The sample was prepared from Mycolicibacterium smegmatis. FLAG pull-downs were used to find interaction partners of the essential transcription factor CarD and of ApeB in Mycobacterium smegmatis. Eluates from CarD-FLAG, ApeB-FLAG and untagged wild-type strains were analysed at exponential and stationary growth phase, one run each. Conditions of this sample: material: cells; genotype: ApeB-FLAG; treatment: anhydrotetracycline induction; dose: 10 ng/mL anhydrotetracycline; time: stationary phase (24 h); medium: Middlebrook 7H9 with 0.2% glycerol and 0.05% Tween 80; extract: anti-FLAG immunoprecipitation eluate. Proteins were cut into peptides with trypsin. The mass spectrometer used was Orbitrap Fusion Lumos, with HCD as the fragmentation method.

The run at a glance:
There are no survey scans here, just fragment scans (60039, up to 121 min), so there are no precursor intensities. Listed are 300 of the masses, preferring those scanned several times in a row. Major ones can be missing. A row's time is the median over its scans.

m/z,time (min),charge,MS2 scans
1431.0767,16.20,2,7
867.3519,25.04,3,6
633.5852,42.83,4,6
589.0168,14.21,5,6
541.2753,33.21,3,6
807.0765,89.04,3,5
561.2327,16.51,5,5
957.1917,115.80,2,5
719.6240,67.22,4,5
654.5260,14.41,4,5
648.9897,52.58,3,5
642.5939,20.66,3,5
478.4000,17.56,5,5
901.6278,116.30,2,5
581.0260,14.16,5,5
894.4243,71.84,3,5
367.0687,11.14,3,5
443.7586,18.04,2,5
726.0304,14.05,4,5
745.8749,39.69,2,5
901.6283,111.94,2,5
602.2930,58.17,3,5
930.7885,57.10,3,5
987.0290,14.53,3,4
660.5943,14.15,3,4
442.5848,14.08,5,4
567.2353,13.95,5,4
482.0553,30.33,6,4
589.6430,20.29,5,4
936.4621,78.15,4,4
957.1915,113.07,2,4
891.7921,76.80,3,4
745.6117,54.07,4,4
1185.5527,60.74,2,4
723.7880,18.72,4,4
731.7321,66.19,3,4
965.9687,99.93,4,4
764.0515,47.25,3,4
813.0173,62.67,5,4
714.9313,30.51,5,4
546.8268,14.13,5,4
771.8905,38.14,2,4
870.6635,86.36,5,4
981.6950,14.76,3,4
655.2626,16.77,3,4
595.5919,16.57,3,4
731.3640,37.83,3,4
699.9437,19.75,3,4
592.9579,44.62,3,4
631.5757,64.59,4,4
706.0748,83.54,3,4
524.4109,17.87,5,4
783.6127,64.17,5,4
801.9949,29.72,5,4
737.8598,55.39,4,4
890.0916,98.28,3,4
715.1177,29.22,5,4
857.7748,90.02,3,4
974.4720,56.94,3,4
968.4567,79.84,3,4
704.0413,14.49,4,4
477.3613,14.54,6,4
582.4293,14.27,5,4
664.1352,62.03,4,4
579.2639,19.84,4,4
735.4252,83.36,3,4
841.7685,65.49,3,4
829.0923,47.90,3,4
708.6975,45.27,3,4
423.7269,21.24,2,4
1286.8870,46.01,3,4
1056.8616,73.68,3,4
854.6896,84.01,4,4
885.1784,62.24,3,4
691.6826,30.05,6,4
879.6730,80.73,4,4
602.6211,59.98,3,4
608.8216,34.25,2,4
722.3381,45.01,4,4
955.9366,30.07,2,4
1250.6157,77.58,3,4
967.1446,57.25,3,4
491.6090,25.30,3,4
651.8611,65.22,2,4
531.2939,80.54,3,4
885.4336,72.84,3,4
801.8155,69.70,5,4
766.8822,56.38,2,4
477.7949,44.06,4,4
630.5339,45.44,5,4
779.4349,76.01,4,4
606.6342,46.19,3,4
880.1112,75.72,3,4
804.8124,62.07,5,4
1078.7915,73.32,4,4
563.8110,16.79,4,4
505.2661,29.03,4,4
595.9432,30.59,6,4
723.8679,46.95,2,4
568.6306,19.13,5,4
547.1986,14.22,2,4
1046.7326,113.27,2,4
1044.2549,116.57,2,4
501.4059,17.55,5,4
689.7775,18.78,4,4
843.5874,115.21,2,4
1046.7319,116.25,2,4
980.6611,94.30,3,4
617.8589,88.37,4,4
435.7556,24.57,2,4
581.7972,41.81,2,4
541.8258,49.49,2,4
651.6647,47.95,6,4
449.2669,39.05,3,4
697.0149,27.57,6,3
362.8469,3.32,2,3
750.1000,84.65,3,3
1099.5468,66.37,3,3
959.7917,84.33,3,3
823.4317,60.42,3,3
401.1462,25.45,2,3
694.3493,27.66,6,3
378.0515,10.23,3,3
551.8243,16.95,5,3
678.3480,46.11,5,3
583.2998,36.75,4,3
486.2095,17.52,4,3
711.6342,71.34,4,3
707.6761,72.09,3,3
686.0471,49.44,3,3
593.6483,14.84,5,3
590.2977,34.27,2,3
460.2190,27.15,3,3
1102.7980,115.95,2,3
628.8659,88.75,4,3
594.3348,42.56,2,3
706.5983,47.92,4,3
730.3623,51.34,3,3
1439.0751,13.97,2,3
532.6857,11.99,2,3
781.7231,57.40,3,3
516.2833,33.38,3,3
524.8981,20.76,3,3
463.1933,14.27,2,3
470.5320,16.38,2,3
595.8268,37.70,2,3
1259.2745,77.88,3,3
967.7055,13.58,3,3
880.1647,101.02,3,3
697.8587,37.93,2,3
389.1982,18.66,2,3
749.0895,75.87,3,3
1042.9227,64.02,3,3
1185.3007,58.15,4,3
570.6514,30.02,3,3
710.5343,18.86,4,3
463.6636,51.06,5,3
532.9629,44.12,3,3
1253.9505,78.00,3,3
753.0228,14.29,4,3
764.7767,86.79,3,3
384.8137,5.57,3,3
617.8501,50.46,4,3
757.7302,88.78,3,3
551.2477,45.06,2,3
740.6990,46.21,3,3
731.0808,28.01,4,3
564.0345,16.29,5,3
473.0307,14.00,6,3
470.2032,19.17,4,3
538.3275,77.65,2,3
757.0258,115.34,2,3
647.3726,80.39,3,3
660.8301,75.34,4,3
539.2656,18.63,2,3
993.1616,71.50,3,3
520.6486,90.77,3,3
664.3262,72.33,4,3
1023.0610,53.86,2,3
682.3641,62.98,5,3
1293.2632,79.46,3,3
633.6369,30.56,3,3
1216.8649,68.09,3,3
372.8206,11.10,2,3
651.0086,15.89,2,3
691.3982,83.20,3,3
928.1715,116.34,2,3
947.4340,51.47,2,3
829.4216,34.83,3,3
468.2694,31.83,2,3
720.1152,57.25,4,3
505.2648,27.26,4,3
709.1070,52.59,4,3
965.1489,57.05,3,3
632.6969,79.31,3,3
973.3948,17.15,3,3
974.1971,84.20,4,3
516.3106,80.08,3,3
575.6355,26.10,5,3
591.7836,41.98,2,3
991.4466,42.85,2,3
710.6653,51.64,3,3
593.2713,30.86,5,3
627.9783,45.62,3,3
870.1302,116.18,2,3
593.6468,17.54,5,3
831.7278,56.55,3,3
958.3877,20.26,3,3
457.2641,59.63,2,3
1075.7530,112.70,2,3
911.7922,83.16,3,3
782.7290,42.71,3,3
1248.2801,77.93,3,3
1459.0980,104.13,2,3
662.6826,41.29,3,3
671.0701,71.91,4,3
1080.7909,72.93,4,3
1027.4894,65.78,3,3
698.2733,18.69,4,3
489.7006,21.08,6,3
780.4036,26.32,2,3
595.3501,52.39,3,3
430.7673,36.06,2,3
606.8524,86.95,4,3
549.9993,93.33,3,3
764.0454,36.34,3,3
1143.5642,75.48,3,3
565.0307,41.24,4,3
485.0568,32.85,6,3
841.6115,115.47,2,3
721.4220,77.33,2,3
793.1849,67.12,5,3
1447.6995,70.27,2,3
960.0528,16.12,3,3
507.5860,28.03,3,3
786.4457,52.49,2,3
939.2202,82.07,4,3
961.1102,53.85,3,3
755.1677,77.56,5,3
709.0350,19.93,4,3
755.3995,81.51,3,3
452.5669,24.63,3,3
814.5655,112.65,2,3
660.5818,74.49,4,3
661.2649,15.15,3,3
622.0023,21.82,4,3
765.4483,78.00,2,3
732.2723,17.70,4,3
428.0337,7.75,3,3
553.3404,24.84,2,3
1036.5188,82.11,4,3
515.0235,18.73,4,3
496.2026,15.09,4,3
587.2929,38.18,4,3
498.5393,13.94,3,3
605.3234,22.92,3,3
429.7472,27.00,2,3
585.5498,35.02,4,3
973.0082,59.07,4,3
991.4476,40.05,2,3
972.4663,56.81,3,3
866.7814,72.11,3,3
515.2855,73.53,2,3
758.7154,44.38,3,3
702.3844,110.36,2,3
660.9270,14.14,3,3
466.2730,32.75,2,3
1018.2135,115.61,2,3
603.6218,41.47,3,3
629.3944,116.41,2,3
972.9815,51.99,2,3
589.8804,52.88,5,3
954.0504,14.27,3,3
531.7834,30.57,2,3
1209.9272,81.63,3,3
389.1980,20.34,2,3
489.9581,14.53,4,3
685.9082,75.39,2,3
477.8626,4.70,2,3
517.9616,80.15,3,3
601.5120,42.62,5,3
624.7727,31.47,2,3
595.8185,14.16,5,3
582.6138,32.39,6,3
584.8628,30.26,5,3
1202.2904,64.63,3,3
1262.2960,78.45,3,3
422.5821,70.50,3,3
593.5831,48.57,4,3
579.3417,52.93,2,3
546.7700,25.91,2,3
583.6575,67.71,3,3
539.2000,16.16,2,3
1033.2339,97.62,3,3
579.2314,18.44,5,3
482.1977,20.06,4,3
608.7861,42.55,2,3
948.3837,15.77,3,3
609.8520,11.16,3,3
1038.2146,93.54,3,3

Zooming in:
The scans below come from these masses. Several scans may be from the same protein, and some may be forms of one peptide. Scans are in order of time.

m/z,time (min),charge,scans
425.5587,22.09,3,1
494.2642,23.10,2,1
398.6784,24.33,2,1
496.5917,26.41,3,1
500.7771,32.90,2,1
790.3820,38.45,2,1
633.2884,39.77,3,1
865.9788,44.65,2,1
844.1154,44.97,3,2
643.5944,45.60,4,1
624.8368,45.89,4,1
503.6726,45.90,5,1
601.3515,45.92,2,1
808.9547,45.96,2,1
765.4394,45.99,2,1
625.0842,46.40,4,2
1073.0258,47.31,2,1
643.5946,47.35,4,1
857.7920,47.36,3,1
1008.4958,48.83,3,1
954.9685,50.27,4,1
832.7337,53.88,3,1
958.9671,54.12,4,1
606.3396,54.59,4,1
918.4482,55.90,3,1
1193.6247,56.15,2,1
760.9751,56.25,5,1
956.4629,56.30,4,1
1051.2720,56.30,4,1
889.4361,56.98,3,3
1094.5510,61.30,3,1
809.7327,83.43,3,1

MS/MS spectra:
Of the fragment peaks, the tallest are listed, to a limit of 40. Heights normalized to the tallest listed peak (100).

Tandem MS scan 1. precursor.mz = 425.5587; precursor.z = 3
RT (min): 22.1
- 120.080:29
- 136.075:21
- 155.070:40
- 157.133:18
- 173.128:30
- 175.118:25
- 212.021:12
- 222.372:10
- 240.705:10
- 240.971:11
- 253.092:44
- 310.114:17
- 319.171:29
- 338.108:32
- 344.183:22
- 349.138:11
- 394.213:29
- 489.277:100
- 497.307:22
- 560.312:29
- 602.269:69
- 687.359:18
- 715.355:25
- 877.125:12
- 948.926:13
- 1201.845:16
Fragment assignments: {"175.118": "y1+", "319.171": "y3+", "489.277": "y5+", "560.312": "y6+", "602.269": "b5+", "687.359": "a6+", "715.355": "b6+"}
ID: MRAENLAGLSGR
Est. probability: 0.90
Source protein: Methyltransferase type 11 (MSMEI_5042, I7GDM7)

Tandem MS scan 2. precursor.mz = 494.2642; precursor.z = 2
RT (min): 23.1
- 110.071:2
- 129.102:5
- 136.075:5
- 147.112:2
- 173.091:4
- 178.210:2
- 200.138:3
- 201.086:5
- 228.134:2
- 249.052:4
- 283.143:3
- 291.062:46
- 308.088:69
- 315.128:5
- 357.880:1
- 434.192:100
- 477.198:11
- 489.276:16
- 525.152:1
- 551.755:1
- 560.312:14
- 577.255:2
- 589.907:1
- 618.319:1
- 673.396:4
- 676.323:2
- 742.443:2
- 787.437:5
Relative to scan 1, this peptide measures about 287.14 Da lighter. Recurring here: that scan's y5+ and y6+. Moved by the same mass: scan 1's b5+ to 315.128 (b3+ here).
Fragment assignments: {"173.091": "a2+", "201.086": "b2+", "315.128": "b3+", "489.276": "y5+", "560.312": "y6+", "673.396": "y7+", "787.437": "y8+"}
ID: AENLAGLSGR
Est. probability: 0.90
Source protein: Methyltransferase type 11 (MSMEI_5042, I7GDM7)

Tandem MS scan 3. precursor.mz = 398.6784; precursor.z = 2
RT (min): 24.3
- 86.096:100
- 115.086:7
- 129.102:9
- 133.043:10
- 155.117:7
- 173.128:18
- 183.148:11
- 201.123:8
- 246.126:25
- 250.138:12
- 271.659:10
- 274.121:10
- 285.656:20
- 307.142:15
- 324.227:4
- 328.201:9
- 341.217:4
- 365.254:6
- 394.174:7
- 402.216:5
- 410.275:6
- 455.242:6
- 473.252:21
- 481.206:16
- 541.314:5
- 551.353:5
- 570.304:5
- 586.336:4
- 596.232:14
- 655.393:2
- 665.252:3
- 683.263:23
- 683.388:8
Fragment assignments: {"129.102": "y1-H2O+"}
ID: SNTEAM[+15.9949]K
Est. probability: 0.50
Source protein: Fic protein family protein (MSMEG_2140, A0QUA9), if the peptide is right

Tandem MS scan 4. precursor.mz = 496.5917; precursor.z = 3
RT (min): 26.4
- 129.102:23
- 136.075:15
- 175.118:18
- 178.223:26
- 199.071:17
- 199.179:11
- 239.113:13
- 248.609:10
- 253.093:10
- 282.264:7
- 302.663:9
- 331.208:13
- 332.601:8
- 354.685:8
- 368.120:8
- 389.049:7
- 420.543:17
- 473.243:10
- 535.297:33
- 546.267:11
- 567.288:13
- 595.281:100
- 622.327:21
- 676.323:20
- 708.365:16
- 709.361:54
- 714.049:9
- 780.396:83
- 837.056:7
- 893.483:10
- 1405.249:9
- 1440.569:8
Fragment assignments: {"175.118": "y1+", "239.113": "b2+", "248.609": "b4++", "302.663": "y6-H2O++", "331.208": "y3+", "354.685": "b6++", "535.297": "y5+", "567.288": "a5+", "595.281": "b5+", "622.327": "y6+", "708.365": "b6+", "709.361": "y7+", "780.396": "y8+", "893.483": "y9+"}
ID: HTEQVIASSGFGVR
Est. probability: 0.99
Source protein: Methyltransferase type 11 (MSMEI_5042, I7GDM7)

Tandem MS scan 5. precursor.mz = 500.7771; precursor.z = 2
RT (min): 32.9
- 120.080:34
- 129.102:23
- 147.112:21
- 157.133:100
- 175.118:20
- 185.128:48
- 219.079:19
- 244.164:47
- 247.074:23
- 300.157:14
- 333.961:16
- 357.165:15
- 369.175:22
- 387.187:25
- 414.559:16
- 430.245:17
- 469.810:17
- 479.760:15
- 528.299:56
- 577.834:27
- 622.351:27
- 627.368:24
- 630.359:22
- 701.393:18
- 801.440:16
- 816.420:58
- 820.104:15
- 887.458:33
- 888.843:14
Fragment assignments: {"129.102": "y1-H2O+", "147.112": "y1+", "157.133": "a2+", "185.128": "b2+", "244.164": "y2+", "300.157": "b3+", "387.187": "int(DATV)", "430.245": "y3+", "630.359": "y5+", "701.393": "y6+", "816.420": "y7+", "887.458": "y8+"}
ID: LADATVWPK
Est. probability: 0.99
Source protein: Methyltransferase type 11 (MSMEI_5042, I7GDM7)

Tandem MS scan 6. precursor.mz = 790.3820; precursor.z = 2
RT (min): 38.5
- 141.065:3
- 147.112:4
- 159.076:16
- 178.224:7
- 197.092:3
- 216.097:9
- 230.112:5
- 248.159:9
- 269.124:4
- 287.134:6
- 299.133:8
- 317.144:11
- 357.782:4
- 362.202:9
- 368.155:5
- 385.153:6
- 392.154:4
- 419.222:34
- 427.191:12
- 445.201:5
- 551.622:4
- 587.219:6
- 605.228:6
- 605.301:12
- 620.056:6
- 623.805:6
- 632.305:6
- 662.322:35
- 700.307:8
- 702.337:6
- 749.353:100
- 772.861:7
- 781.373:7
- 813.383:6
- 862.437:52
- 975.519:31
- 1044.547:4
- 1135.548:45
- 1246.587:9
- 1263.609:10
Fragment assignments: {"141.065": "b2-H2O+", "147.112": "y1+", "159.076": "b2+", "216.097": "b3+", "230.112": "int(TQ)", "248.159": "y2+", "269.124": "int(GTQ-H2O)", "287.134": "int(GTQ)", "299.133": "b4-H2O+", "317.144": "b4+", "362.202": "y3+", "419.222": "y4+", "427.191": "b5-H2O+", "445.201": "b5+", "587.219": "b6-H2O+", "605.228": "b6+", "605.301": "y5+", "632.305": "y11++", "662.322": "y6+", "700.307": "b7-H2O+", "702.337": "y13-H2O++", "749.353": "y7+", "781.373": "precursor-H2O++", "813.383": "b8-H2O+", "862.437": "y8+", "975.519": "y9+", "1135.548": "y10+", "1246.587": "y11-NH3+", "1263.609": "y11+"}
ID: SAGTQC[+57.0215]LISGWGNTK
Est. probability: 0.99
Source protein: Serine protease 1 (PRSS1, P00760, Bos taurus), a common contaminant

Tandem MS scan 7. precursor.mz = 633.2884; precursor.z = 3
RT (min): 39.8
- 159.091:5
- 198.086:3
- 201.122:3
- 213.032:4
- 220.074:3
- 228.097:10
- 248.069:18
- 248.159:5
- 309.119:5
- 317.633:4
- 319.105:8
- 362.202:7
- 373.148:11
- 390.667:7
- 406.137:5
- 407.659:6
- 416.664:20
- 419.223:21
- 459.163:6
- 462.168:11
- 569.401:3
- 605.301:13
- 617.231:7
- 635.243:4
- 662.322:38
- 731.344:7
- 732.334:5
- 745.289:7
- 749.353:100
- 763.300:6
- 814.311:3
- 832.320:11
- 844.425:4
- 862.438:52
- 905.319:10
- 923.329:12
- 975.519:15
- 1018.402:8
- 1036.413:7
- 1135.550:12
Relative to scan 6, this peptide measures about 318.09 Da heavier. Shared peaks include scan 6's y3+, y4+, y5+, y6+, y7+, y8+, y9+ and y10+. Shifted by that mass: that scan's b4+ to 635.243 (b7+ here), b5+ to 763.300 (b8+ here), b6+ to 923.329 (b9+ here).
Fragment assignments: {"159.091": "immonium W", "201.122": "int(IS)", "220.074": "a2+", "248.069": "b2+", "248.159": "y2+", "319.105": "b3+", "362.202": "y3+", "406.137": "b4+", "419.223": "y4+", "459.163": "b5-H2O+", "605.301": "y5+", "617.231": "b7-H2O+", "635.243": "b7+", "662.322": "y6+", "731.344": "y7-H2O+", "732.334": "y7-NH3+", "745.289": "b8-H2O+", "749.353": "y7+", "763.300": "b8+", "844.425": "y8-H2O+", "862.438": "y8+", "905.319": "b9-H2O+", "923.329": "b9+", "975.519": "y9+", "1018.402": "b10-H2O+", "1036.413": "b10+", "1135.550": "y10+"}
ID: SC[+57.0215]ASAGTQC[+57.0215]LISGWGNTK
Est. probability: 0.99
Source protein: Serine protease 1 (PRSS1, P00760, Bos taurus), a common contaminant

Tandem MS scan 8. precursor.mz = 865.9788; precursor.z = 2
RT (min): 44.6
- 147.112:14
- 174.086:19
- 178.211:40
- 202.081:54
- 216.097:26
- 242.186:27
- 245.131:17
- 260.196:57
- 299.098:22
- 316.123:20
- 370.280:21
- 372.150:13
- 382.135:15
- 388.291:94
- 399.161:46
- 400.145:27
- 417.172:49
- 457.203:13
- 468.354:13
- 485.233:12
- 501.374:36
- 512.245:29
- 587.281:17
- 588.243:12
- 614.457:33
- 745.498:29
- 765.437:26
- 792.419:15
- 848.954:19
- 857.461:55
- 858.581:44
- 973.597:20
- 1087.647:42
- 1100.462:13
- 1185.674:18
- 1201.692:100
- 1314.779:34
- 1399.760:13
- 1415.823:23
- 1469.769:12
Fragment assignments: {"147.112": "y1+", "174.086": "a2+", "202.081": "b2+", "216.097": "int(NT)", "242.186": "y2-H2O+", "245.131": "int(IM)", "260.196": "y2+", "299.098": "b3-NH3+", "316.123": "b3+", "370.280": "y3-H2O+", "388.291": "y3+", "399.161": "b4-H2O+", "400.145": "b4-NH3+", "417.172": "b4+", "457.203": "int(LNND)", "468.354": "int(LIKL)", "501.374": "y4+", "512.245": "b5-H2O+", "614.457": "y5+", "745.498": "y6+", "765.437": "y13++", "857.461": "precursor-NH3++", "858.581": "y7+", "1087.647": "y9+", "1100.462": "b10-NH3+", "1201.692": "y10+", "1314.779": "y11+", "1415.823": "y12+"}
ID: NSNTLNNDIMLIKLK
Est. probability: 0.99
Source protein: Serine protease 1 (PRSS1, P00760, Bos taurus), a common contaminant

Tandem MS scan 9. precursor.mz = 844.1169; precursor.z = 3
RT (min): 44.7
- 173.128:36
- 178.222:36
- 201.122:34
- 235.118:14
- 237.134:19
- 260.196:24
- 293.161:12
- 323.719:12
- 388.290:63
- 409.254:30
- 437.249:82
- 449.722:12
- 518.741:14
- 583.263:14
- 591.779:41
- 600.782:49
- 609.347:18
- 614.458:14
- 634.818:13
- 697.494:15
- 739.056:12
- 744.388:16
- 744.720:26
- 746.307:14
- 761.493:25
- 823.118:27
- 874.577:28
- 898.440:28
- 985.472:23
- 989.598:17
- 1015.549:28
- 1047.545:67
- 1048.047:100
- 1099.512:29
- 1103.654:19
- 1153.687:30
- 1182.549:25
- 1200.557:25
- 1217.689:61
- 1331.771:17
Relative to scan 8, the neutral mass is about 799.39 Da heavier. Recurring here: scan 8's y2+, y3+ and y5+.
Fragment assignments: {"173.128": "a2+", "201.122": "b2+", "235.118": "int(HP)", "237.134": "int(VH)", "260.196": "y2+", "388.290": "y3+", "409.254": "a4+", "437.249": "b4+", "449.722": "b8++", "591.779": "b11-H2O++", "600.782": "b11++", "609.347": "y10++", "614.458": "y5+", "697.494": "y6-CH4SO+", "744.388": "y19+++", "744.720": "y19+++ 13C", "761.493": "y6+", "874.577": "y7+", "898.440": "b8+", "985.472": "b9+", "989.598": "y8+", "1015.549": "y18-CH4SO++", "1047.545": "y18++", "1048.047": "y18++ 13C", "1099.512": "b10+", "1103.654": "y9+", "1153.687": "y10-CH4SO+", "1182.549": "b11-H2O+", "1200.557": "b11+", "1217.689": "y10+"}
ID: SIVHPSYNSNTLNNDIM[+15.9949]LIKLK
Est. probability: 0.99
Source protein: Serine protease 1 (PRSS1, P00760, Bos taurus), a common contaminant

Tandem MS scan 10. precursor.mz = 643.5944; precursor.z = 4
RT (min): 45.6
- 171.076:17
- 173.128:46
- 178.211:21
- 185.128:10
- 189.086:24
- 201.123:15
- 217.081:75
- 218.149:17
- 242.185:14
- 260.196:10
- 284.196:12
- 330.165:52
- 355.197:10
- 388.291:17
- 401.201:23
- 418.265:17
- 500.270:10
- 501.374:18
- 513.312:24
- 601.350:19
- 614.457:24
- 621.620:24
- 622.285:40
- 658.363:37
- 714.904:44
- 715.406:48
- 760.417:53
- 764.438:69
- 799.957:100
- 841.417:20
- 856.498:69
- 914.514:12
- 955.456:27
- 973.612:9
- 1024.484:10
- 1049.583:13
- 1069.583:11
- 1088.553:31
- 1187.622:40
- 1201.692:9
Fragment assignments: {"173.128": "a2+", "201.123": "b2+", "242.185": "y2-H2O+", "260.196": "y2+", "388.291": "y3+", "501.374": "y4+", "601.350": "y10++", "614.457": "y5+", "841.417": "b7+", "955.456": "b8+", "973.612": "y8+", "1024.484": "b9-H2O+", "1201.692": "y10+"}
ID: SIVH[+57.0215]PSYNSNTLNNDIMLIKLK
Est. probability: 0.35
Source protein: Serine protease 1 (PRSS1, P00760, Bos taurus), a common contaminant, if the peptide is right

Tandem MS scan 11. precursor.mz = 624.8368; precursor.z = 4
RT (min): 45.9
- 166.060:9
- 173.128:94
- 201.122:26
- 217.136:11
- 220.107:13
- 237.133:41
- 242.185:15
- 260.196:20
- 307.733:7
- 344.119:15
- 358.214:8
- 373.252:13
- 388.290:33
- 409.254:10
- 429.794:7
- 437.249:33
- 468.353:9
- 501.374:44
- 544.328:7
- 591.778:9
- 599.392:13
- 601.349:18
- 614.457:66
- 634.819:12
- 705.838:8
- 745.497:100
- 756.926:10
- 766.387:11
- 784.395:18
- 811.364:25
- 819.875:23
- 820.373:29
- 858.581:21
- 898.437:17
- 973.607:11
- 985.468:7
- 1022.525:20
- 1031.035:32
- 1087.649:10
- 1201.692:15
Compared with scan 9, this peptide measures about 34.01 Da lighter. Shared peaks include scan 9's b2+, b4+, b8+, b9+, y2+, y3+ and y5+.
Fragment assignments: {"173.128": "a2+", "201.122": "b2+", "237.133": "int(VH)", "242.185": "y2-H2O+", "260.196": "y2+", "307.733": "y5++", "344.119": "int(NND)", "358.214": "int(IML)", "373.252": "y6++", "388.290": "y3+", "409.254": "a4+", "429.794": "y7++", "437.249": "b4+", "468.353": "int(LIKL)", "501.374": "y4+", "544.328": "y9++", "591.778": "b11++", "601.349": "y10++", "614.457": "y5+", "745.497": "y6+", "766.387": "b7-H2O+", "784.395": "b7+", "811.364": "b15-NH3++", "819.875": "b15++", "820.373": "b15++ 13C", "858.581": "y7+", "898.437": "b8+", "973.607": "y8+", "985.468": "b9+", "1087.649": "y9+", "1201.692": "y10+"}
ID: SIVHPSYNSNT[-18.0106]LNNDIMLIKLK
Est. probability: 0.70
Not ruled out: SIVHPSYNS[-18.0106]NTLNNDIMLIKLK [0.15]
Positional isomers that this scan does not fully resolve.
Source protein: Serine protease 1 (PRSS1, P00760, Bos taurus), a common contaminant

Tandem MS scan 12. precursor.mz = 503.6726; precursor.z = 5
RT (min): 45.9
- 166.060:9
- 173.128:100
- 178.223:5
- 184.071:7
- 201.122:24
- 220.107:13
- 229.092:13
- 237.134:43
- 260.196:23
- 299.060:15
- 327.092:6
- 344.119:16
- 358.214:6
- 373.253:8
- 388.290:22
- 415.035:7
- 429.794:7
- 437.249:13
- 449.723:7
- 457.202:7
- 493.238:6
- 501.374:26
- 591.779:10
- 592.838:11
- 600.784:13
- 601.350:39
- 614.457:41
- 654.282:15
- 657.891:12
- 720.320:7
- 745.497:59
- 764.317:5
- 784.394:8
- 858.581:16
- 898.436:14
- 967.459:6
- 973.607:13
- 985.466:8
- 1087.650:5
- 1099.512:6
Compared with scan 9, this peptide measures about 16.00 Da lighter. The peaks in common include scan 9's b8+, b8++, b9+, b10+, b11++, y2+, y3+ and y5+. Shifted by that mass, divided by the ion's charge: that scan's y6+ to 745.497, y7+ to 858.581, y8+ to 973.607, y9+ to 1087.650, y10++ to 601.350.
Fragment assignments: {"173.128": "a2+", "201.122": "b2+", "229.092": "int(NN)", "237.134": "int(VH)", "260.196": "y2+", "344.119": "int(NND)", "358.214": "int(IML)", "373.253": "y6++", "388.290": "y3+", "429.794": "y7++", "437.249": "b4+", "449.723": "b8++", "457.202": "int(LNND)", "493.238": "b9++", "501.374": "y4+", "591.779": "b11-H2O++", "592.838": "y10-NH3++", "600.784": "b11++", "601.350": "y10++", "614.457": "y5+", "657.891": "y11++", "745.497": "y6+", "784.394": "b7+", "858.581": "y7+", "898.436": "b8+", "967.459": "b9-H2O+", "973.607": "y8+", "985.466": "b9+", "1087.650": "y9+", "1099.512": "b10+"}
ID: SIVHPSYNSNTLNNDIMLIKLK
Est. probability: 0.99
Source protein: Serine protease 1 (PRSS1, P00760, Bos taurus), a common contaminant

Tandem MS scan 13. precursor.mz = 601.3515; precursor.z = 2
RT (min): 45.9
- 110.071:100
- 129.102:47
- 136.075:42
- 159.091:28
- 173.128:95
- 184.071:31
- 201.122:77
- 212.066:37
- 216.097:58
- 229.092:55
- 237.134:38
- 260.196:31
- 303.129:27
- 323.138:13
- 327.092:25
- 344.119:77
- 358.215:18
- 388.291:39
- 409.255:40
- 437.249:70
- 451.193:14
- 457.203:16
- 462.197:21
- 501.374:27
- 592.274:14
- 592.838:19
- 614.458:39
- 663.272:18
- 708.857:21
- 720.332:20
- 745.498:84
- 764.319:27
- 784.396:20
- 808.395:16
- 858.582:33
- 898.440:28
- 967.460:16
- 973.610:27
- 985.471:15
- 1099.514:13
Relative to scan 8, the neutral mass is about 529.25 Da lighter. The peaks in common include scan 8's y2+, y3+, y4+, y5+, y6+ and y7+.
Fragment assignments: {"129.102": "y1-H2O+", "212.066": "b2-NH3+", "229.092": "b2+", "260.196": "y2+", "327.092": "b3-NH3+", "344.119": "b3+", "358.215": "int(IML)", "388.291": "y3+", "457.203": "b4+", "501.374": "y4+", "592.838": "precursor-NH3++", "614.458": "y5+", "745.498": "y6+", "858.582": "y7+", "973.610": "y8+"}
ID: NNDIMLIKLK
Est. probability: 0.99
Source protein: Serine protease 1 (PRSS1, P00760, Bos taurus), a common contaminant

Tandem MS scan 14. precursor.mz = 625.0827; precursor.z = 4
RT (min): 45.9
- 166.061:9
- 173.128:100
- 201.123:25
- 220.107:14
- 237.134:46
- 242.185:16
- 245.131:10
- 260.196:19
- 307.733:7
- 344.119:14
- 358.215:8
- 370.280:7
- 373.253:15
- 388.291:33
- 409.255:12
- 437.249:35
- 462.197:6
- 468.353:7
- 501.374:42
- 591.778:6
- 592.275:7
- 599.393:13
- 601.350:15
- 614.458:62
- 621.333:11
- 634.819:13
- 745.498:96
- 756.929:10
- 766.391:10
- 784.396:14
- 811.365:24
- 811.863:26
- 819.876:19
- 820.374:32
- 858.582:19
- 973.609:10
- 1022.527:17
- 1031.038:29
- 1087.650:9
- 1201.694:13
Relative to scan 12, this peptide measures about 17.02 Da lighter. The peaks in common include that scan's y4+, y5+, y6+, y6++, y7+, y8+, y9+ and y10++. Moved by the same mass, divided by the ion's charge: scan 12's b11++ to 592.275.
Fragment assignments: {"173.128": "a2+", "201.123": "b2+", "237.134": "int(VH)", "242.185": "y2-H2O+", "245.131": "int(IM)", "260.196": "y2+", "307.733": "y5++", "344.119": "int(NND)", "358.215": "int(IML)", "370.280": "y3-H2O+", "373.253": "y6++", "388.291": "y3+", "409.255": "a4+", "437.249": "b4+", "462.197": "int(PSYN)", "468.353": "int(LIKL)", "501.374": "y4+", "592.275": "b11++", "601.350": "y10++", "614.458": "y5+", "621.333": "b6+", "745.498": "y6+", "756.929": "y13++", "784.396": "b7+", "811.365": "b15-H2O++", "811.863": "b15-H2O++ 13C", "820.374": "b15++", "858.582": "y7+", "973.609": "y8+", "1022.527": "y18-NH3++", "1031.038": "y18++", "1087.650": "y9+", "1201.694": "y10+"}
ID: SIVHPSYNSN[-17.0265]TLNNDIMLIKLK
Est. probability: 0.55
Not ruled out: SIVHPSYN[-17.0265]SNTLNNDIMLIKLK [0.15]
Positional isomers that this scan does not fully resolve.
Source protein: Serine protease 1 (PRSS1, P00760, Bos taurus), a common contaminant, if the peptide is right

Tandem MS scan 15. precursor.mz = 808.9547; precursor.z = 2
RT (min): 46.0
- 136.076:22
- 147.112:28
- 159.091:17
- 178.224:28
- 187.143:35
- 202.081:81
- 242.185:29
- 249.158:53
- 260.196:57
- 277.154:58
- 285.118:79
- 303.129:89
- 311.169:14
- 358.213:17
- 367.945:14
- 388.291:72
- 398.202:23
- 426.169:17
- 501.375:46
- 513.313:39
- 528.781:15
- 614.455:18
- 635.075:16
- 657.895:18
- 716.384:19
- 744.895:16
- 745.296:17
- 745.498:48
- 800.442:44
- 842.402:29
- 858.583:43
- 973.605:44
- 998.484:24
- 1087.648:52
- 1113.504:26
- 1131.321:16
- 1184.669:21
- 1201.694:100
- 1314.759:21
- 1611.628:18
Compared with scan 8, the neutral mass is about 114.05 Da lighter. Shared peaks include scan 8's y2+, y3+, y4+, y5+, y6+, y7+, y9+ and y10+. Shifted by that mass: that scan's b3+ to 202.081 (b2+ here), b4+ to 303.129 (b3+ here).
Fragment assignments: {"147.112": "y1+", "202.081": "b2+", "242.185": "y2-H2O+", "260.196": "y2+", "285.118": "b3-H2O+", "303.129": "b3+", "358.213": "int(IML)", "388.291": "y3+", "398.202": "b4-H2O+", "501.375": "y4+", "614.455": "y5+", "657.895": "y11++", "745.498": "y6+", "800.442": "precursor-NH3++", "858.583": "y7+", "973.605": "y8+", "1087.648": "y9+", "1184.669": "y10-NH3+", "1201.694": "y10+"}
ID: SNTLNNDIMLIKLK
Est. probability: 0.99
Source protein: Serine protease 1 (PRSS1, P00760, Bos taurus), a common contaminant

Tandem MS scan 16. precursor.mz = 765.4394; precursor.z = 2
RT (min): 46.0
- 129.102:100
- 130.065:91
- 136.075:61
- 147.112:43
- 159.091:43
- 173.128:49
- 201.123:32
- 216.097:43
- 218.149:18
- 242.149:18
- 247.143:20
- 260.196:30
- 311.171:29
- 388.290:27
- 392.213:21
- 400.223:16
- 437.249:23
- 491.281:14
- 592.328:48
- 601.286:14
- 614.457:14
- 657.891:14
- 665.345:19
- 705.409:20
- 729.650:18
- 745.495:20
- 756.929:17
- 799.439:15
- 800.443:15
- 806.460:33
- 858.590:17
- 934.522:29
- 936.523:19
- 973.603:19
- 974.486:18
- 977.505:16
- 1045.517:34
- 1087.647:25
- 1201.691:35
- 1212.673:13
Against scan 15, the neutral mass is about 87.03 Da lighter. The peaks in common include that scan's y2+, y3+, y5+, y6+, y8+, y9+, y10+ and y11++. Moved by the same mass: scan 15's b3+ to 216.097 (b2+ here).
Fragment assignments: {"129.102": "y1-H2O+", "147.112": "y1+", "216.097": "b2+", "260.196": "y2+", "311.171": "b3-H2O+", "388.290": "y3+", "614.457": "y5+", "657.891": "y11++", "745.495": "y6+", "756.929": "precursor-NH3++", "973.603": "y8+", "1087.647": "y9+", "1201.691": "y10+"}
ID: NTLNNDIMLIKLK
Est. probability: 0.99
Source protein: Serine protease 1 (PRSS1, P00760, Bos taurus), a common contaminant

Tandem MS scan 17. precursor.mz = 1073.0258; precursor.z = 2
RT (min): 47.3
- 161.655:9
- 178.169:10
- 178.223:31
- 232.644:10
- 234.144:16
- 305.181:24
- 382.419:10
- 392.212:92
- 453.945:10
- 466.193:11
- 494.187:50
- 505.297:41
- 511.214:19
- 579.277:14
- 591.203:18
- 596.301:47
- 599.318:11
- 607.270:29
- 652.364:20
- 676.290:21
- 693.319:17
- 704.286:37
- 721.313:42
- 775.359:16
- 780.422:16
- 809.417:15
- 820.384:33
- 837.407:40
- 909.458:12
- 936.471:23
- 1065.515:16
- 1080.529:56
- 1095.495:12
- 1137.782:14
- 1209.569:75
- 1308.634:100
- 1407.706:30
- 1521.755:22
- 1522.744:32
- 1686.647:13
Fragment assignments: {"234.144": "y2+", "305.181": "y3+", "392.212": "y4+", "494.187": "b5-NH3+", "505.297": "y5+", "511.214": "b5+", "607.270": "b6-NH3+", "652.364": "y6+", "721.313": "b7-NH3+", "780.422": "y7+", "809.417": "a8+", "820.384": "b8-NH3+", "837.407": "b8+", "909.458": "y8+", "936.471": "b9+", "1065.515": "b10+", "1080.529": "y10+", "1209.569": "y11+", "1308.634": "y12+", "1407.706": "y13+", "1521.755": "y14+"}
ID: LGED[-18.0106]NINVVEGNEQFISASK
Est. probability: 0.50
Not ruled out: LGE[-18.0106]DNINVVEGNEQFISASK [0.35]
Positional isomers that this scan does not fully resolve.
Source protein: Serine protease 1 (PRSS1, P00760, Bos taurus), a common contaminant

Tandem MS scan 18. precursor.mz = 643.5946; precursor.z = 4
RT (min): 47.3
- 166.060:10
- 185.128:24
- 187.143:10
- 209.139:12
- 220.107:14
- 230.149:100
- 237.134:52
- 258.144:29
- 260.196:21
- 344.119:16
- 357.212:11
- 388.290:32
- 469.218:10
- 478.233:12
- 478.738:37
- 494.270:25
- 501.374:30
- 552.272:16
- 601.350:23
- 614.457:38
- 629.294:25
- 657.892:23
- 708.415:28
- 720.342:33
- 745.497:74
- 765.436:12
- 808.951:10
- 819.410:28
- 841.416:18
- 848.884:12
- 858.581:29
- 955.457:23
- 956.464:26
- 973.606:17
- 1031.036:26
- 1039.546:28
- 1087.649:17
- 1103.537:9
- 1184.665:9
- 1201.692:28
Relative to scan 12, the neutral mass is about 57.02 Da heavier. The peaks in common include that scan's y4+, y5+, y6+, y7+, y8+, y9+, y10++ and y11++. Moved by the same mass, divided by the ion's charge: scan 12's b2+ to 258.144, b4+ to 494.270, b7+ to 841.416, b8+ to 955.457, b8++ to 478.233.
Fragment assignments: {"209.139": "int(VH-CO)", "230.149": "a2+", "237.134": "int(VH)", "258.144": "b2+", "260.196": "y2+", "344.119": "int(NND)", "357.212": "b3+", "388.290": "y3+", "478.233": "b8++", "494.270": "b4+", "501.374": "y4+", "601.350": "y10++", "614.457": "y5+", "629.294": "b11++", "657.892": "y11++", "708.415": "y12++", "745.497": "y6+", "765.436": "y13++", "808.951": "y14++", "841.416": "b7+", "848.884": "b15-NH3++", "858.581": "y7+", "955.457": "b8+", "956.464": "b8+ 13C", "973.606": "y8+", "1031.036": "y18-NH3++", "1039.546": "y18++", "1087.649": "y9+", "1184.665": "y10-NH3+", "1201.692": "y10+"}
ID: [+57.0215]-SIVHPSYNSNTLNNDIMLIKLK
Est. probability: 0.70
Source protein: Serine protease 1 (PRSS1, P00760, Bos taurus), a common contaminant, if the peptide is right

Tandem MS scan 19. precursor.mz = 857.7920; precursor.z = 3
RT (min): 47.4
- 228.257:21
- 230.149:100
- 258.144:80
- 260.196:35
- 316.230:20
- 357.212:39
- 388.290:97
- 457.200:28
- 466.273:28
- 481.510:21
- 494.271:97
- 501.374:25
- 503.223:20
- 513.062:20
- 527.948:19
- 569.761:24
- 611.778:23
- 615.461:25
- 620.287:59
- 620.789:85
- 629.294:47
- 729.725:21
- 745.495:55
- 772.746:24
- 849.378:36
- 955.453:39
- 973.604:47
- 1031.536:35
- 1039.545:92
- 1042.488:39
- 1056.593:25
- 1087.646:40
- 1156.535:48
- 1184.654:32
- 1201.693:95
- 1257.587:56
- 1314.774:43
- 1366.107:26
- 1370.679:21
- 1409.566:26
Compared with scan 12, this peptide measures about 57.03 Da heavier. Recurring here: scan 12's y2+, y3+, y4+, y6+, y8+ and y9+. Shifted by that mass: scan 12's b2+ to 258.144, b4+ to 494.271, b8+ to 955.453, b9+ to 1042.488, b10+ to 1156.535.
Fragment assignments: {"230.149": "a2+", "258.144": "b2+", "260.196": "y2+", "357.212": "b3+", "388.290": "y3+", "457.200": "int(LNND)", "466.273": "a4+", "494.271": "b4+", "501.374": "y4+", "569.761": "b10-H2O++", "620.287": "b11-H2O++", "620.789": "b11-H2O++ 13C", "629.294": "b11++", "745.495": "y6+", "955.453": "b8+", "973.604": "y8+", "1039.545": "y18++", "1042.488": "b9+", "1087.646": "y9+", "1156.535": "b10+", "1184.654": "y10-NH3+", "1201.693": "y10+", "1257.587": "b11+", "1314.774": "y11+", "1370.679": "b12+"}
ID: [+57.0215]-SIVHPSYNSNTLNNDIMLIKLK
Est. probability: 0.70
Source protein: Serine protease 1 (PRSS1, P00760, Bos taurus), a common contaminant, if the peptide is right

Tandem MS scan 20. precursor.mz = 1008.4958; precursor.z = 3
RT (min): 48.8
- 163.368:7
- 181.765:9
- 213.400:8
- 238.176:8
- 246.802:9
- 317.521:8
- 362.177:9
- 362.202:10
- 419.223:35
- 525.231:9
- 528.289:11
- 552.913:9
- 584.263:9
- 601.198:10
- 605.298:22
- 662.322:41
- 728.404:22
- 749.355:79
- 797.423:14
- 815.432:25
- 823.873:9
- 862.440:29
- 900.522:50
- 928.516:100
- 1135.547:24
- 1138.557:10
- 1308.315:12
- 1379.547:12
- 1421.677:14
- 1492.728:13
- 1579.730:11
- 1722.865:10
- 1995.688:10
Compared with scan 7, the neutral mass is about 1125.62 Da heavier. Shared peaks include that scan's y3+, y4+, y5+, y6+, y7+, y8+ and y10+.
Fragment assignments: {"362.202": "y3+", "419.223": "y4+", "528.289": "b5+", "605.298": "y5+", "662.322": "y6+", "728.404": "b7+", "749.355": "y7+", "797.423": "b8-H2O+", "815.432": "b8+", "862.440": "y8+", "900.522": "a9+", "928.516": "b9+", "1135.547": "y10+", "1421.677": "y13+", "1492.728": "y14+"}
ID: NSRVASISLPTSC[+57.0215]ASAGTQC[+57.0215]LISGWGNTK
Est. probability: 0.99
Source protein: Serine protease 1 (PRSS1, P00760, Bos taurus), a common contaminant

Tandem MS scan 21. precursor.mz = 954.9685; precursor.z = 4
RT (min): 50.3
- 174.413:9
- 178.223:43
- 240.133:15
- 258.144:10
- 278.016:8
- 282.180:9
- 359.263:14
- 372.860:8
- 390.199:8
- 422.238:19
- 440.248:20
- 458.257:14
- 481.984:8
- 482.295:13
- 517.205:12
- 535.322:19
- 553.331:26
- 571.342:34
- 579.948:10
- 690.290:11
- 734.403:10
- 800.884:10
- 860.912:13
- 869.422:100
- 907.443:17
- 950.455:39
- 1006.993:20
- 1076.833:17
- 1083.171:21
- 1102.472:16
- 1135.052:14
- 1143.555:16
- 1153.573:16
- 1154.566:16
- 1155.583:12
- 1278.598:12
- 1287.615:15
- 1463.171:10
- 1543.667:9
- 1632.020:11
Fragment assignments: {"240.133": "b3-H2O+", "258.144": "b3+", "359.263": "y3+", "440.248": "b5-H2O+", "458.257": "b5+", "517.205": "int(PTSC[+57.0215]A)", "553.331": "b6-H2O+", "571.342": "b6+", "734.403": "y6+", "869.422": "y16-H2O++", "950.455": "y18++", "1006.993": "y19++", "1135.052": "y21-NH3++", "1143.555": "y21++", "1153.573": "y11+"}
ID: VASISLPTSC[+57.0215]ASAGTQC[+57.0215]LISGW[+15.9949]GNTKSSGTSYPDVLK
Est. probability: 0.35
Source protein: Serine protease 1 (PRSS1, P00760, Bos taurus), a common contaminant, if the peptide is right

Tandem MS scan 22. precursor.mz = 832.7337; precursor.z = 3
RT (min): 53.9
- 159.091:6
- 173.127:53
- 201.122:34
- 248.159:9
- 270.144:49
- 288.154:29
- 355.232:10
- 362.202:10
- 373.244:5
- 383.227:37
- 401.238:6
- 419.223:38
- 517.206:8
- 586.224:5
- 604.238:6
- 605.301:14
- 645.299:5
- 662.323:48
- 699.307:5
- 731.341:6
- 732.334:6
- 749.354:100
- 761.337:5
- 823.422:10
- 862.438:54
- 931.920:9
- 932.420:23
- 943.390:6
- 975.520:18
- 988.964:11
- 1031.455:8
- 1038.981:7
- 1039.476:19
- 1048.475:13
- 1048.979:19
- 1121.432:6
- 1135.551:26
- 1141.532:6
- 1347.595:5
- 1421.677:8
Compared with scan 20, the neutral mass is about 527.29 Da lighter. Shared peaks include that scan's y3+, y4+, y5+, y6+, y7+, y8+, y10+ and y13+. Moved by the same mass: scan 20's b7+ to 201.122 (b2+ here), b8+ to 288.154 (b3+ here), b9+ to 401.238 (b4+ here).
Fragment assignments: {"159.091": "immonium W", "173.127": "a2+", "201.122": "b2+", "248.159": "y2+", "270.144": "b3-H2O+", "288.154": "b3+", "362.202": "y3+", "373.244": "a4+", "383.227": "b4-H2O+", "401.238": "b4+", "419.223": "y4+", "517.206": "int(PTSC[+57.0215]A)", "604.238": "int(PTSC[+57.0215]AS)", "605.301": "y5+", "645.299": "y6-NH3+", "662.323": "y6+", "731.341": "y7-H2O+", "732.334": "y7-NH3+", "749.354": "y7+", "862.438": "y8+", "975.520": "y9+", "1039.476": "y20-H2O++", "1048.475": "y20++", "1048.979": "y20++ 13C", "1135.551": "y10+", "1421.677": "y13+"}
ID: SISLPTSC[+57.0215]ASAGTQC[+57.0215]LISGWGNTK
Est. probability: 0.99
Source protein: Serine protease 1 (PRSS1, P00760, Bos taurus), a common contaminant

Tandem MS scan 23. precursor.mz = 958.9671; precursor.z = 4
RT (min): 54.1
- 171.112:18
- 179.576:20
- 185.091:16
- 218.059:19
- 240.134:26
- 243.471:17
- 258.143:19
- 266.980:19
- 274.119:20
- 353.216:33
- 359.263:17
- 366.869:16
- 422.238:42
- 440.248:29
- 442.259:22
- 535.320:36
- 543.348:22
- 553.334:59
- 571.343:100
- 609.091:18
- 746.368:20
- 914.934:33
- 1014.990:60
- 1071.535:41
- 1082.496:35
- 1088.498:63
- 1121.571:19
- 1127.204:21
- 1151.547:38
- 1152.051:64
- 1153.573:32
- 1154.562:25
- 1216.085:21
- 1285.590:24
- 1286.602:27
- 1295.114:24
Fragment assignments: {"171.112": "b2+", "240.134": "b3-H2O+", "258.143": "b3+", "274.119": "int(C[+57.0215]L)", "353.216": "b4-H2O+", "359.263": "y3+", "440.248": "b5-H2O+", "543.348": "a6+", "553.334": "b6-H2O+", "571.343": "b6+", "914.934": "y17++", "1014.990": "y19++", "1071.535": "y20++", "1151.547": "y21++", "1152.051": "y21++ 13C", "1153.573": "y11+"}
ID: VASISLPTSC[+57.0215]ASAGTQC[+57.0215]LISGW[+31.9898]GNTKSSGTSYPDVLK
Est. probability: 0.35
Source protein: Serine protease 1 (PRSS1, P00760, Bos taurus), a common contaminant, if the peptide is right

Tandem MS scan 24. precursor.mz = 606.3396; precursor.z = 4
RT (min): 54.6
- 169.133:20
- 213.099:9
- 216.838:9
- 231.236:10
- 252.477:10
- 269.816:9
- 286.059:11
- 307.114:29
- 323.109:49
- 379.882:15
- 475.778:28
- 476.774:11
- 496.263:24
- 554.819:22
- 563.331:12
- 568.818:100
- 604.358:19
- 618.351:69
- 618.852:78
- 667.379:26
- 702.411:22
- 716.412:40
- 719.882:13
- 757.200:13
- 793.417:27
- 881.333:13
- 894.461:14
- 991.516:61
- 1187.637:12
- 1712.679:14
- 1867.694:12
Fragment assignments: {"475.778": "b8++", "496.263": "y9++", "563.331": "y5+", "568.818": "b9++", "618.351": "b10++", "618.852": "b10++ 13C", "716.412": "b12++", "793.417": "y7+", "894.461": "y8+", "991.516": "y9+", "1187.637": "y11+"}
ID: RREQVLPAWVPVPTTEFAIGR
Est. probability: 0.90
Source protein: Methyltransferase type 11 (MSMEI_5042, I7GDM7)

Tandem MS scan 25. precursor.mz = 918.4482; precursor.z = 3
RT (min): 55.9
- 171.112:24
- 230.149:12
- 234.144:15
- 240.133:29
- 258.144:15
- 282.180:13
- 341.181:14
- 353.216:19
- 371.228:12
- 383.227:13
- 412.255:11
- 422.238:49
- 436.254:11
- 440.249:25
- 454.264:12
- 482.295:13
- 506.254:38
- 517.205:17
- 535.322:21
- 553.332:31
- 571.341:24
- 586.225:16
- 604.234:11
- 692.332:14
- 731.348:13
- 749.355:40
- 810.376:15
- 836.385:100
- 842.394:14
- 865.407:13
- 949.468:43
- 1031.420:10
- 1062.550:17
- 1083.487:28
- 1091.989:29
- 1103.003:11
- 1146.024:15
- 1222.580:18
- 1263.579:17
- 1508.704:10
Fragment assignments: {"171.112": "b2+", "230.149": "a3+", "234.144": "y2+", "240.133": "b3-H2O+", "258.144": "b3+", "353.216": "b4-H2O+", "371.228": "b4+", "440.249": "b5-H2O+", "506.254": "y5+", "517.205": "int(PTSC[+57.0215]A)", "553.332": "b6-H2O+", "571.341": "b6+", "604.234": "int(PTSC[+57.0215]AS)", "692.332": "y6+", "731.348": "y7-H2O+", "749.355": "y7+", "836.385": "y8+", "949.468": "y9+", "1062.550": "y10+", "1083.487": "y21-NH3++", "1091.989": "y21++", "1222.580": "y11+", "1508.704": "y14+"}
ID: VASISLPTSC[+57.0215]ASAGTQC[+57.0215]LISGWGNTKS
Est. probability: 0.99
Source protein: Serine protease 1 (PRSS1, P00760, Bos taurus), a common contaminant

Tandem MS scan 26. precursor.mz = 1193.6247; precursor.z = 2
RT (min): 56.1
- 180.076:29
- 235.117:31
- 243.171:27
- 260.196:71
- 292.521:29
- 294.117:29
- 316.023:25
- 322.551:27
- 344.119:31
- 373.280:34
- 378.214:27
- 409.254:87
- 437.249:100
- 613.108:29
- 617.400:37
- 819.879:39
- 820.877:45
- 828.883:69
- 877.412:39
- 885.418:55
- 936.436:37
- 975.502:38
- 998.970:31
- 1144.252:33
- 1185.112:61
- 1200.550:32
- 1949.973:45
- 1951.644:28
Compared with scan 12, the neutral mass is about 128.09 Da lighter. Recurring here: that scan's b4+. Shifted by that mass: scan 12's y3+ to 260.196 (y2+ here), y4+ to 373.280 (y3+ here), y6+ to 617.400 (y5+ here).
Fragment assignments: {"235.117": "int(HP)", "243.171": "y2-NH3+", "260.196": "y2+", "344.119": "int(NND)", "373.280": "y3+", "409.254": "a4+", "437.249": "b4+", "617.400": "y5+", "819.879": "b15-H2O++", "828.883": "b15++", "885.418": "b16++", "975.502": "y17++", "998.970": "b18-NH3++", "1185.112": "precursor-NH3++", "1200.550": "b11+", "1949.973": "y17+"}
ID: SIVHPSYNSNTLNNDIMLIKL
Est. probability: 0.90
Source protein: Serine protease 1 (PRSS1, P00760, Bos taurus), a common contaminant

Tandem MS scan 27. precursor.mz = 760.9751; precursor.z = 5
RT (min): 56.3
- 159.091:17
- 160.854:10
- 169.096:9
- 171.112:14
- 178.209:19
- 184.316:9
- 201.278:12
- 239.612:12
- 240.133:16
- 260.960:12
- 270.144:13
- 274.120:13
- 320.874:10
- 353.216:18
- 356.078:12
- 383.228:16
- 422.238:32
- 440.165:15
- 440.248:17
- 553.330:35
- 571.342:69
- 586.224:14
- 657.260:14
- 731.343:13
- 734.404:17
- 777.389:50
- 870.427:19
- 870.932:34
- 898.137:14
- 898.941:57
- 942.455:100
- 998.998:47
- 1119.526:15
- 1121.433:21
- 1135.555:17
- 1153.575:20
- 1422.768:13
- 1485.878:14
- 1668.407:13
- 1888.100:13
Fragment assignments: {"159.091": "immonium W", "171.112": "b2+", "240.133": "b3-H2O+", "274.120": "int(C[+57.0215]L)", "353.216": "b4-H2O+", "440.248": "b5-H2O+", "553.330": "b6-H2O+", "571.342": "b6+", "734.404": "y6+", "777.389": "y15++", "870.427": "y16++", "870.932": "y16++ 13C", "898.941": "y17++", "942.455": "y18++", "998.998": "y19++", "1135.555": "y21++", "1153.575": "y11+"}
ID: VASISLPTSC[+57.0215]ASAGTQC[+57.0215]LISGWGNTKSSGTSYPDVLK
Est. probability: 0.90
Source protein: Serine protease 1 (PRSS1, P00760, Bos taurus), a common contaminant

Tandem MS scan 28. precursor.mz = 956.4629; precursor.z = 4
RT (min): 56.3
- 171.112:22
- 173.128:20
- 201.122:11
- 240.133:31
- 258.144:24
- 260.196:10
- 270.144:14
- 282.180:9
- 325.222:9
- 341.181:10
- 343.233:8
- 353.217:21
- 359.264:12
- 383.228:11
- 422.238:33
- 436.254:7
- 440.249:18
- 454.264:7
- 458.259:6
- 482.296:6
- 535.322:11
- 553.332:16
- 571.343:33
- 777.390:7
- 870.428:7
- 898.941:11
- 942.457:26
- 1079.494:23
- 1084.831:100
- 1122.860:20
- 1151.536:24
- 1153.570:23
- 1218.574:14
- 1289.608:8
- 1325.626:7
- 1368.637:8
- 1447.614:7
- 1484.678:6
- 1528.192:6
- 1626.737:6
Fragment assignments: -
ID: no peptide assigned

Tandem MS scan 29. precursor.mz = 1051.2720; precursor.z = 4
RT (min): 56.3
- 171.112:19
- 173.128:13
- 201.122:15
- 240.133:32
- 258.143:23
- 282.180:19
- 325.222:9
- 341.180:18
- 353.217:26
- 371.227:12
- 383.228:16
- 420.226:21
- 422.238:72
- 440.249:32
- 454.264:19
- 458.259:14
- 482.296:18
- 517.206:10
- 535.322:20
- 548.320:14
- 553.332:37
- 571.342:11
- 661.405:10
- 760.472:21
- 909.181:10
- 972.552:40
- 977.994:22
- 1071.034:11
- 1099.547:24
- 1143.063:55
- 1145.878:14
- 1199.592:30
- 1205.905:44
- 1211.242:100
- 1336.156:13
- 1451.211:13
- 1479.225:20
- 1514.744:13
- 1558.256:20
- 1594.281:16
Compared with scan 27, this peptide measures about 401.22 Da heavier. The peaks in common include scan 27's b2+ and b6+. Shifted by that mass, divided by the ion's charge: scan 27's y15++ to 977.994 (y18++ here), y16++ to 1071.034 (y19++ here), y17++ to 1099.547 (y20++ here), y18++ to 1143.063 (y21++ here), y19++ to 1199.592 (y22++ here).
Fragment assignments: {"171.112": "b2+", "173.128": "int(SI-CO)", "201.122": "int(SI)", "240.133": "b3-H2O+", "258.143": "b3+", "353.217": "b4-H2O+", "371.227": "b4+", "420.226": "y3+", "440.249": "b5-H2O+", "458.259": "b5+", "517.206": "int(PTSC[+57.0215]A)", "548.320": "y4+", "553.332": "b6-H2O+", "571.342": "b6+", "661.405": "y5+", "760.472": "y6+", "972.552": "y8+", "977.994": "y18++", "1071.034": "y19++", "1099.547": "y20++", "1143.063": "y21++", "1199.592": "y22++", "1211.242": "y34+++", "1336.156": "y24++", "1479.225": "y27++", "1514.744": "y28++", "1558.256": "y29++"}
ID: VASISLPTSC[+57.0215]ASAGTQC[+57.0215]LISGWGNTKSSGTSYPDVLKC[+57.0215]LK
Est. probability: 0.90
Source protein: Serine protease 1 (PRSS1, P00760, Bos taurus), a common contaminant

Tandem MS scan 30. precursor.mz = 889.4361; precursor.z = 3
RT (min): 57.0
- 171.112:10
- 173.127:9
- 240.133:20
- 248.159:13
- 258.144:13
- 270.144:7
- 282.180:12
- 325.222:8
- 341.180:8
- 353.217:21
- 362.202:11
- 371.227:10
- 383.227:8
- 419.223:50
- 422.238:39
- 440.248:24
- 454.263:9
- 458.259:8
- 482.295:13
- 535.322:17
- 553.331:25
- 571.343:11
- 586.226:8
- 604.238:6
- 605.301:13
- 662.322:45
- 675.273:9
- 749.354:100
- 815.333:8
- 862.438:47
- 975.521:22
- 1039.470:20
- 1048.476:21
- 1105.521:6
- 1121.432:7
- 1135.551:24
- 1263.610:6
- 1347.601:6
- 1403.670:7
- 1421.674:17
Relative to scan 25, this peptide measures about 87.04 Da lighter. The peaks in common include that scan's b2+, b3+, b4+ and b6+. Shifted by that mass: scan 25's y5+ to 419.223 (y4+ here), y6+ to 605.301 (y5+ here), y7+ to 662.322 (y6+ here), y8+ to 749.354 (y7+ here), y9+ to 862.438 (y8+ here).
Fragment assignments: {"171.112": "b2+", "240.133": "b3-H2O+", "248.159": "y2+", "258.144": "b3+", "353.217": "b4-H2O+", "362.202": "y3+", "371.227": "b4+", "419.223": "y4+", "440.248": "b5-H2O+", "458.259": "b5+", "553.331": "b6-H2O+", "571.343": "b6+", "604.238": "int(PTSC[+57.0215]AS)", "605.301": "y5+", "662.322": "y6+", "749.354": "y7+", "862.438": "y8+", "975.521": "y9+", "1039.470": "y20-H2O++", "1048.476": "y20++", "1135.551": "y10+", "1263.610": "y11+", "1403.670": "b15+", "1421.674": "y13+"}
ID: VASISLPTSC[+57.0215]ASAGTQC[+57.0215]LISGWGNTK
Est. probability: 0.99
Source protein: Serine protease 1 (PRSS1, P00760, Bos taurus), a common contaminant

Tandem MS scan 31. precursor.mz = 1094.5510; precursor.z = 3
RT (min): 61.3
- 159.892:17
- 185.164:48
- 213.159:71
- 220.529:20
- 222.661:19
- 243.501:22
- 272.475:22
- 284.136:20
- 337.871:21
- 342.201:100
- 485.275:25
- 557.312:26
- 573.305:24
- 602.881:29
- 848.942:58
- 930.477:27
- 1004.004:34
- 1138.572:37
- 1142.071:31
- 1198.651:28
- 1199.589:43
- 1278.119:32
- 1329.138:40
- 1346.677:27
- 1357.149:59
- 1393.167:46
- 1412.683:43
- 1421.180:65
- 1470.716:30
Fragment assignments: {"185.164": "a2+", "213.159": "b2+", "342.201": "b3+", "485.275": "y8++", "557.312": "y4+", "848.942": "y15++", "930.477": "y16++", "1004.004": "y17++", "1142.071": "y19++", "1278.119": "y22++", "1357.149": "y24++", "1421.180": "y26++", "1470.716": "y27++"}
ID: VLEVGAGTGTNFEFYPSTVDEVVAIEPERR
Est. probability: 0.90
Source protein: Methyltransferase type 11 (MSMEI_5042, I7GDM7)

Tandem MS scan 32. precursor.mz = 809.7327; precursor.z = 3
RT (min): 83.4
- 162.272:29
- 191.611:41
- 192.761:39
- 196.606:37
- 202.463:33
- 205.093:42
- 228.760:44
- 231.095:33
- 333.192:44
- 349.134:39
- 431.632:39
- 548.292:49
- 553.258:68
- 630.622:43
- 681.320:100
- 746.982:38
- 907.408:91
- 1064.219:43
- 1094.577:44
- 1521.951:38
Fragment assignments: {"333.192": "y2+", "553.258": "b6+", "681.320": "b7+", "907.408": "b9+", "1094.577": "y8+"}
ID: PPTDAAQPEPVDNPFFAWLWK selected as M+1
Est. probability: 0.90
Source protein: Methyltransferase type 11 (MSMEI_5042, I7GDM7)

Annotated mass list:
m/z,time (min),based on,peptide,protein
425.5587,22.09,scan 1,MRAENLAGLSGR,Methyltransferase type 11 (I7GDM7)
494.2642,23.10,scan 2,AENLAGLSGR,Methyltransferase type 11 (I7GDM7)
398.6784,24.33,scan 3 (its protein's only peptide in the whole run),SNTEAM[+15.9949]K (only a guess),"Fic protein family protein (A0QUA9), if the peptide is right (rests on one peptide)"
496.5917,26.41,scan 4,HTEQVIASSGFGVR,Methyltransferase type 11 (I7GDM7)
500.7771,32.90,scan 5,LADATVWPK,Methyltransferase type 11 (I7GDM7)
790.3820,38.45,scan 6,SAGTQC[+57.0215]LISGWGNTK,"PRSS1 of Bos taurus, a contaminant"
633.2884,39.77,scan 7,SC[+57.0215]ASAGTQC[+57.0215]LISGWGNTK,"PRSS1 of Bos taurus, a contaminant"
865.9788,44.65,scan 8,NSNTLNNDIMLIKLK,"PRSS1 of Bos taurus, a contaminant"
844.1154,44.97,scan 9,SIVHPSYNSNTLNNDIM[+15.9949]LIKLK,"PRSS1 of Bos taurus, a contaminant"
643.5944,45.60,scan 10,SIVH[+57.0215]PSYNSNTLNNDIMLIKLK (only a guess),"PRSS1 of Bos taurus, a contaminant, if the peptide is right"
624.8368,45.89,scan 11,SIVHPSYNSNT[-18.0106]LNNDIMLIKLK (site uncertain),"PRSS1 of Bos taurus, a contaminant"
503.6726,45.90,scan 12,SIVHPSYNSNTLNNDIMLIKLK,"PRSS1 of Bos taurus, a contaminant"
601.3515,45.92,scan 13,NNDIMLIKLK,"PRSS1 of Bos taurus, a contaminant"
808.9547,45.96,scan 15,SNTLNNDIMLIKLK,"PRSS1 of Bos taurus, a contaminant"
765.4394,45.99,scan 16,NTLNNDIMLIKLK,"PRSS1 of Bos taurus, a contaminant"
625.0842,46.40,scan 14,SIVHPSYNSN[-17.0265]TLNNDIMLIKLK (uncertain),"PRSS1 of Bos taurus, a contaminant, if the peptide is right"
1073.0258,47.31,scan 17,LGED[-18.0106]NINVVEGNEQFISASK (site uncertain),"PRSS1 of Bos taurus, a contaminant"
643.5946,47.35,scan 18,[+57.0215]-SIVHPSYNSNTLNNDIMLIKLK (uncertain),"PRSS1 of Bos taurus, a contaminant, if the peptide is right"
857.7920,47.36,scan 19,[+57.0215]-SIVHPSYNSNTLNNDIMLIKLK (uncertain),"PRSS1 of Bos taurus, a contaminant, if the peptide is right"
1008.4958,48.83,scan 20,NSRVASISLPTSC[+57.0215]ASAGTQC[+57.0215]LISGWGNTK,"PRSS1 of Bos taurus, a contaminant"
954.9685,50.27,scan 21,VASISLPTSC[+57.0215]ASAGTQC[+57.0215]LISGW[+15.9949]GNTKSSGTSYPDVLK (only a guess),"PRSS1 of Bos taurus, a contaminant, if the peptide is right"
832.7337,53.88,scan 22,SISLPTSC[+57.0215]ASAGTQC[+57.0215]LISGWGNTK,"PRSS1 of Bos taurus, a contaminant"
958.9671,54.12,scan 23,VASISLPTSC[+57.0215]ASAGTQC[+57.0215]LISGW[+31.9898]GNTKSSGTSYPDVLK (only a guess),"PRSS1 of Bos taurus, a contaminant, if the peptide is right"
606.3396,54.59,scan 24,RREQVLPAWVPVPTTEFAIGR,Methyltransferase type 11 (I7GDM7)
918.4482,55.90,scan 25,VASISLPTSC[+57.0215]ASAGTQC[+57.0215]LISGWGNTKS,"PRSS1 of Bos taurus, a contaminant"
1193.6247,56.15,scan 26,SIVHPSYNSNTLNNDIMLIKL,"PRSS1 of Bos taurus, a contaminant"
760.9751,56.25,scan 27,VASISLPTSC[+57.0215]ASAGTQC[+57.0215]LISGWGNTKSSGTSYPDVLK,"PRSS1 of Bos taurus, a contaminant"
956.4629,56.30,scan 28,no label,-
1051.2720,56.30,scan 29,VASISLPTSC[+57.0215]ASAGTQC[+57.0215]LISGWGNTKSSGTSYPDVLKC[+57.0215]LK,"PRSS1 of Bos taurus, a contaminant"
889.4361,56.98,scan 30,VASISLPTSC[+57.0215]ASAGTQC[+57.0215]LISGWGNTK,"PRSS1 of Bos taurus, a contaminant"
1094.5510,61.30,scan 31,VLEVGAGTGTNFEFYPSTVDEVVAIEPERR,Methyltransferase type 11 (I7GDM7)
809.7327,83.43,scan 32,PPTDAAQPEPVDNPFFAWLWK selected as M+1,Methyltransferase type 11 (I7GDM7)

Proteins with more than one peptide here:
- Scans 1, 2, 4, 5, 24, 31 and 32: 7 peptides of Methyltransferase type 11 (MSMEI_5042, I7GDM7). These scans cover residues 4-24, 37-78, 160-168, 178-191 and 194-214 of its 218 residues.
- Scans 6, 7, 8, 9, 11, 12, 13, 15, 16, 17, 20, 22, 25, 26, 27, 29 and 30: 15 peptides of Serine protease 1 (PRSS1, P00760, Bos taurus), a common contaminant. These scans cover residues 73-114 and 120-162 of its 246 residues. Scans 10, 14, 18, 19, 21 and 23 may belong here too.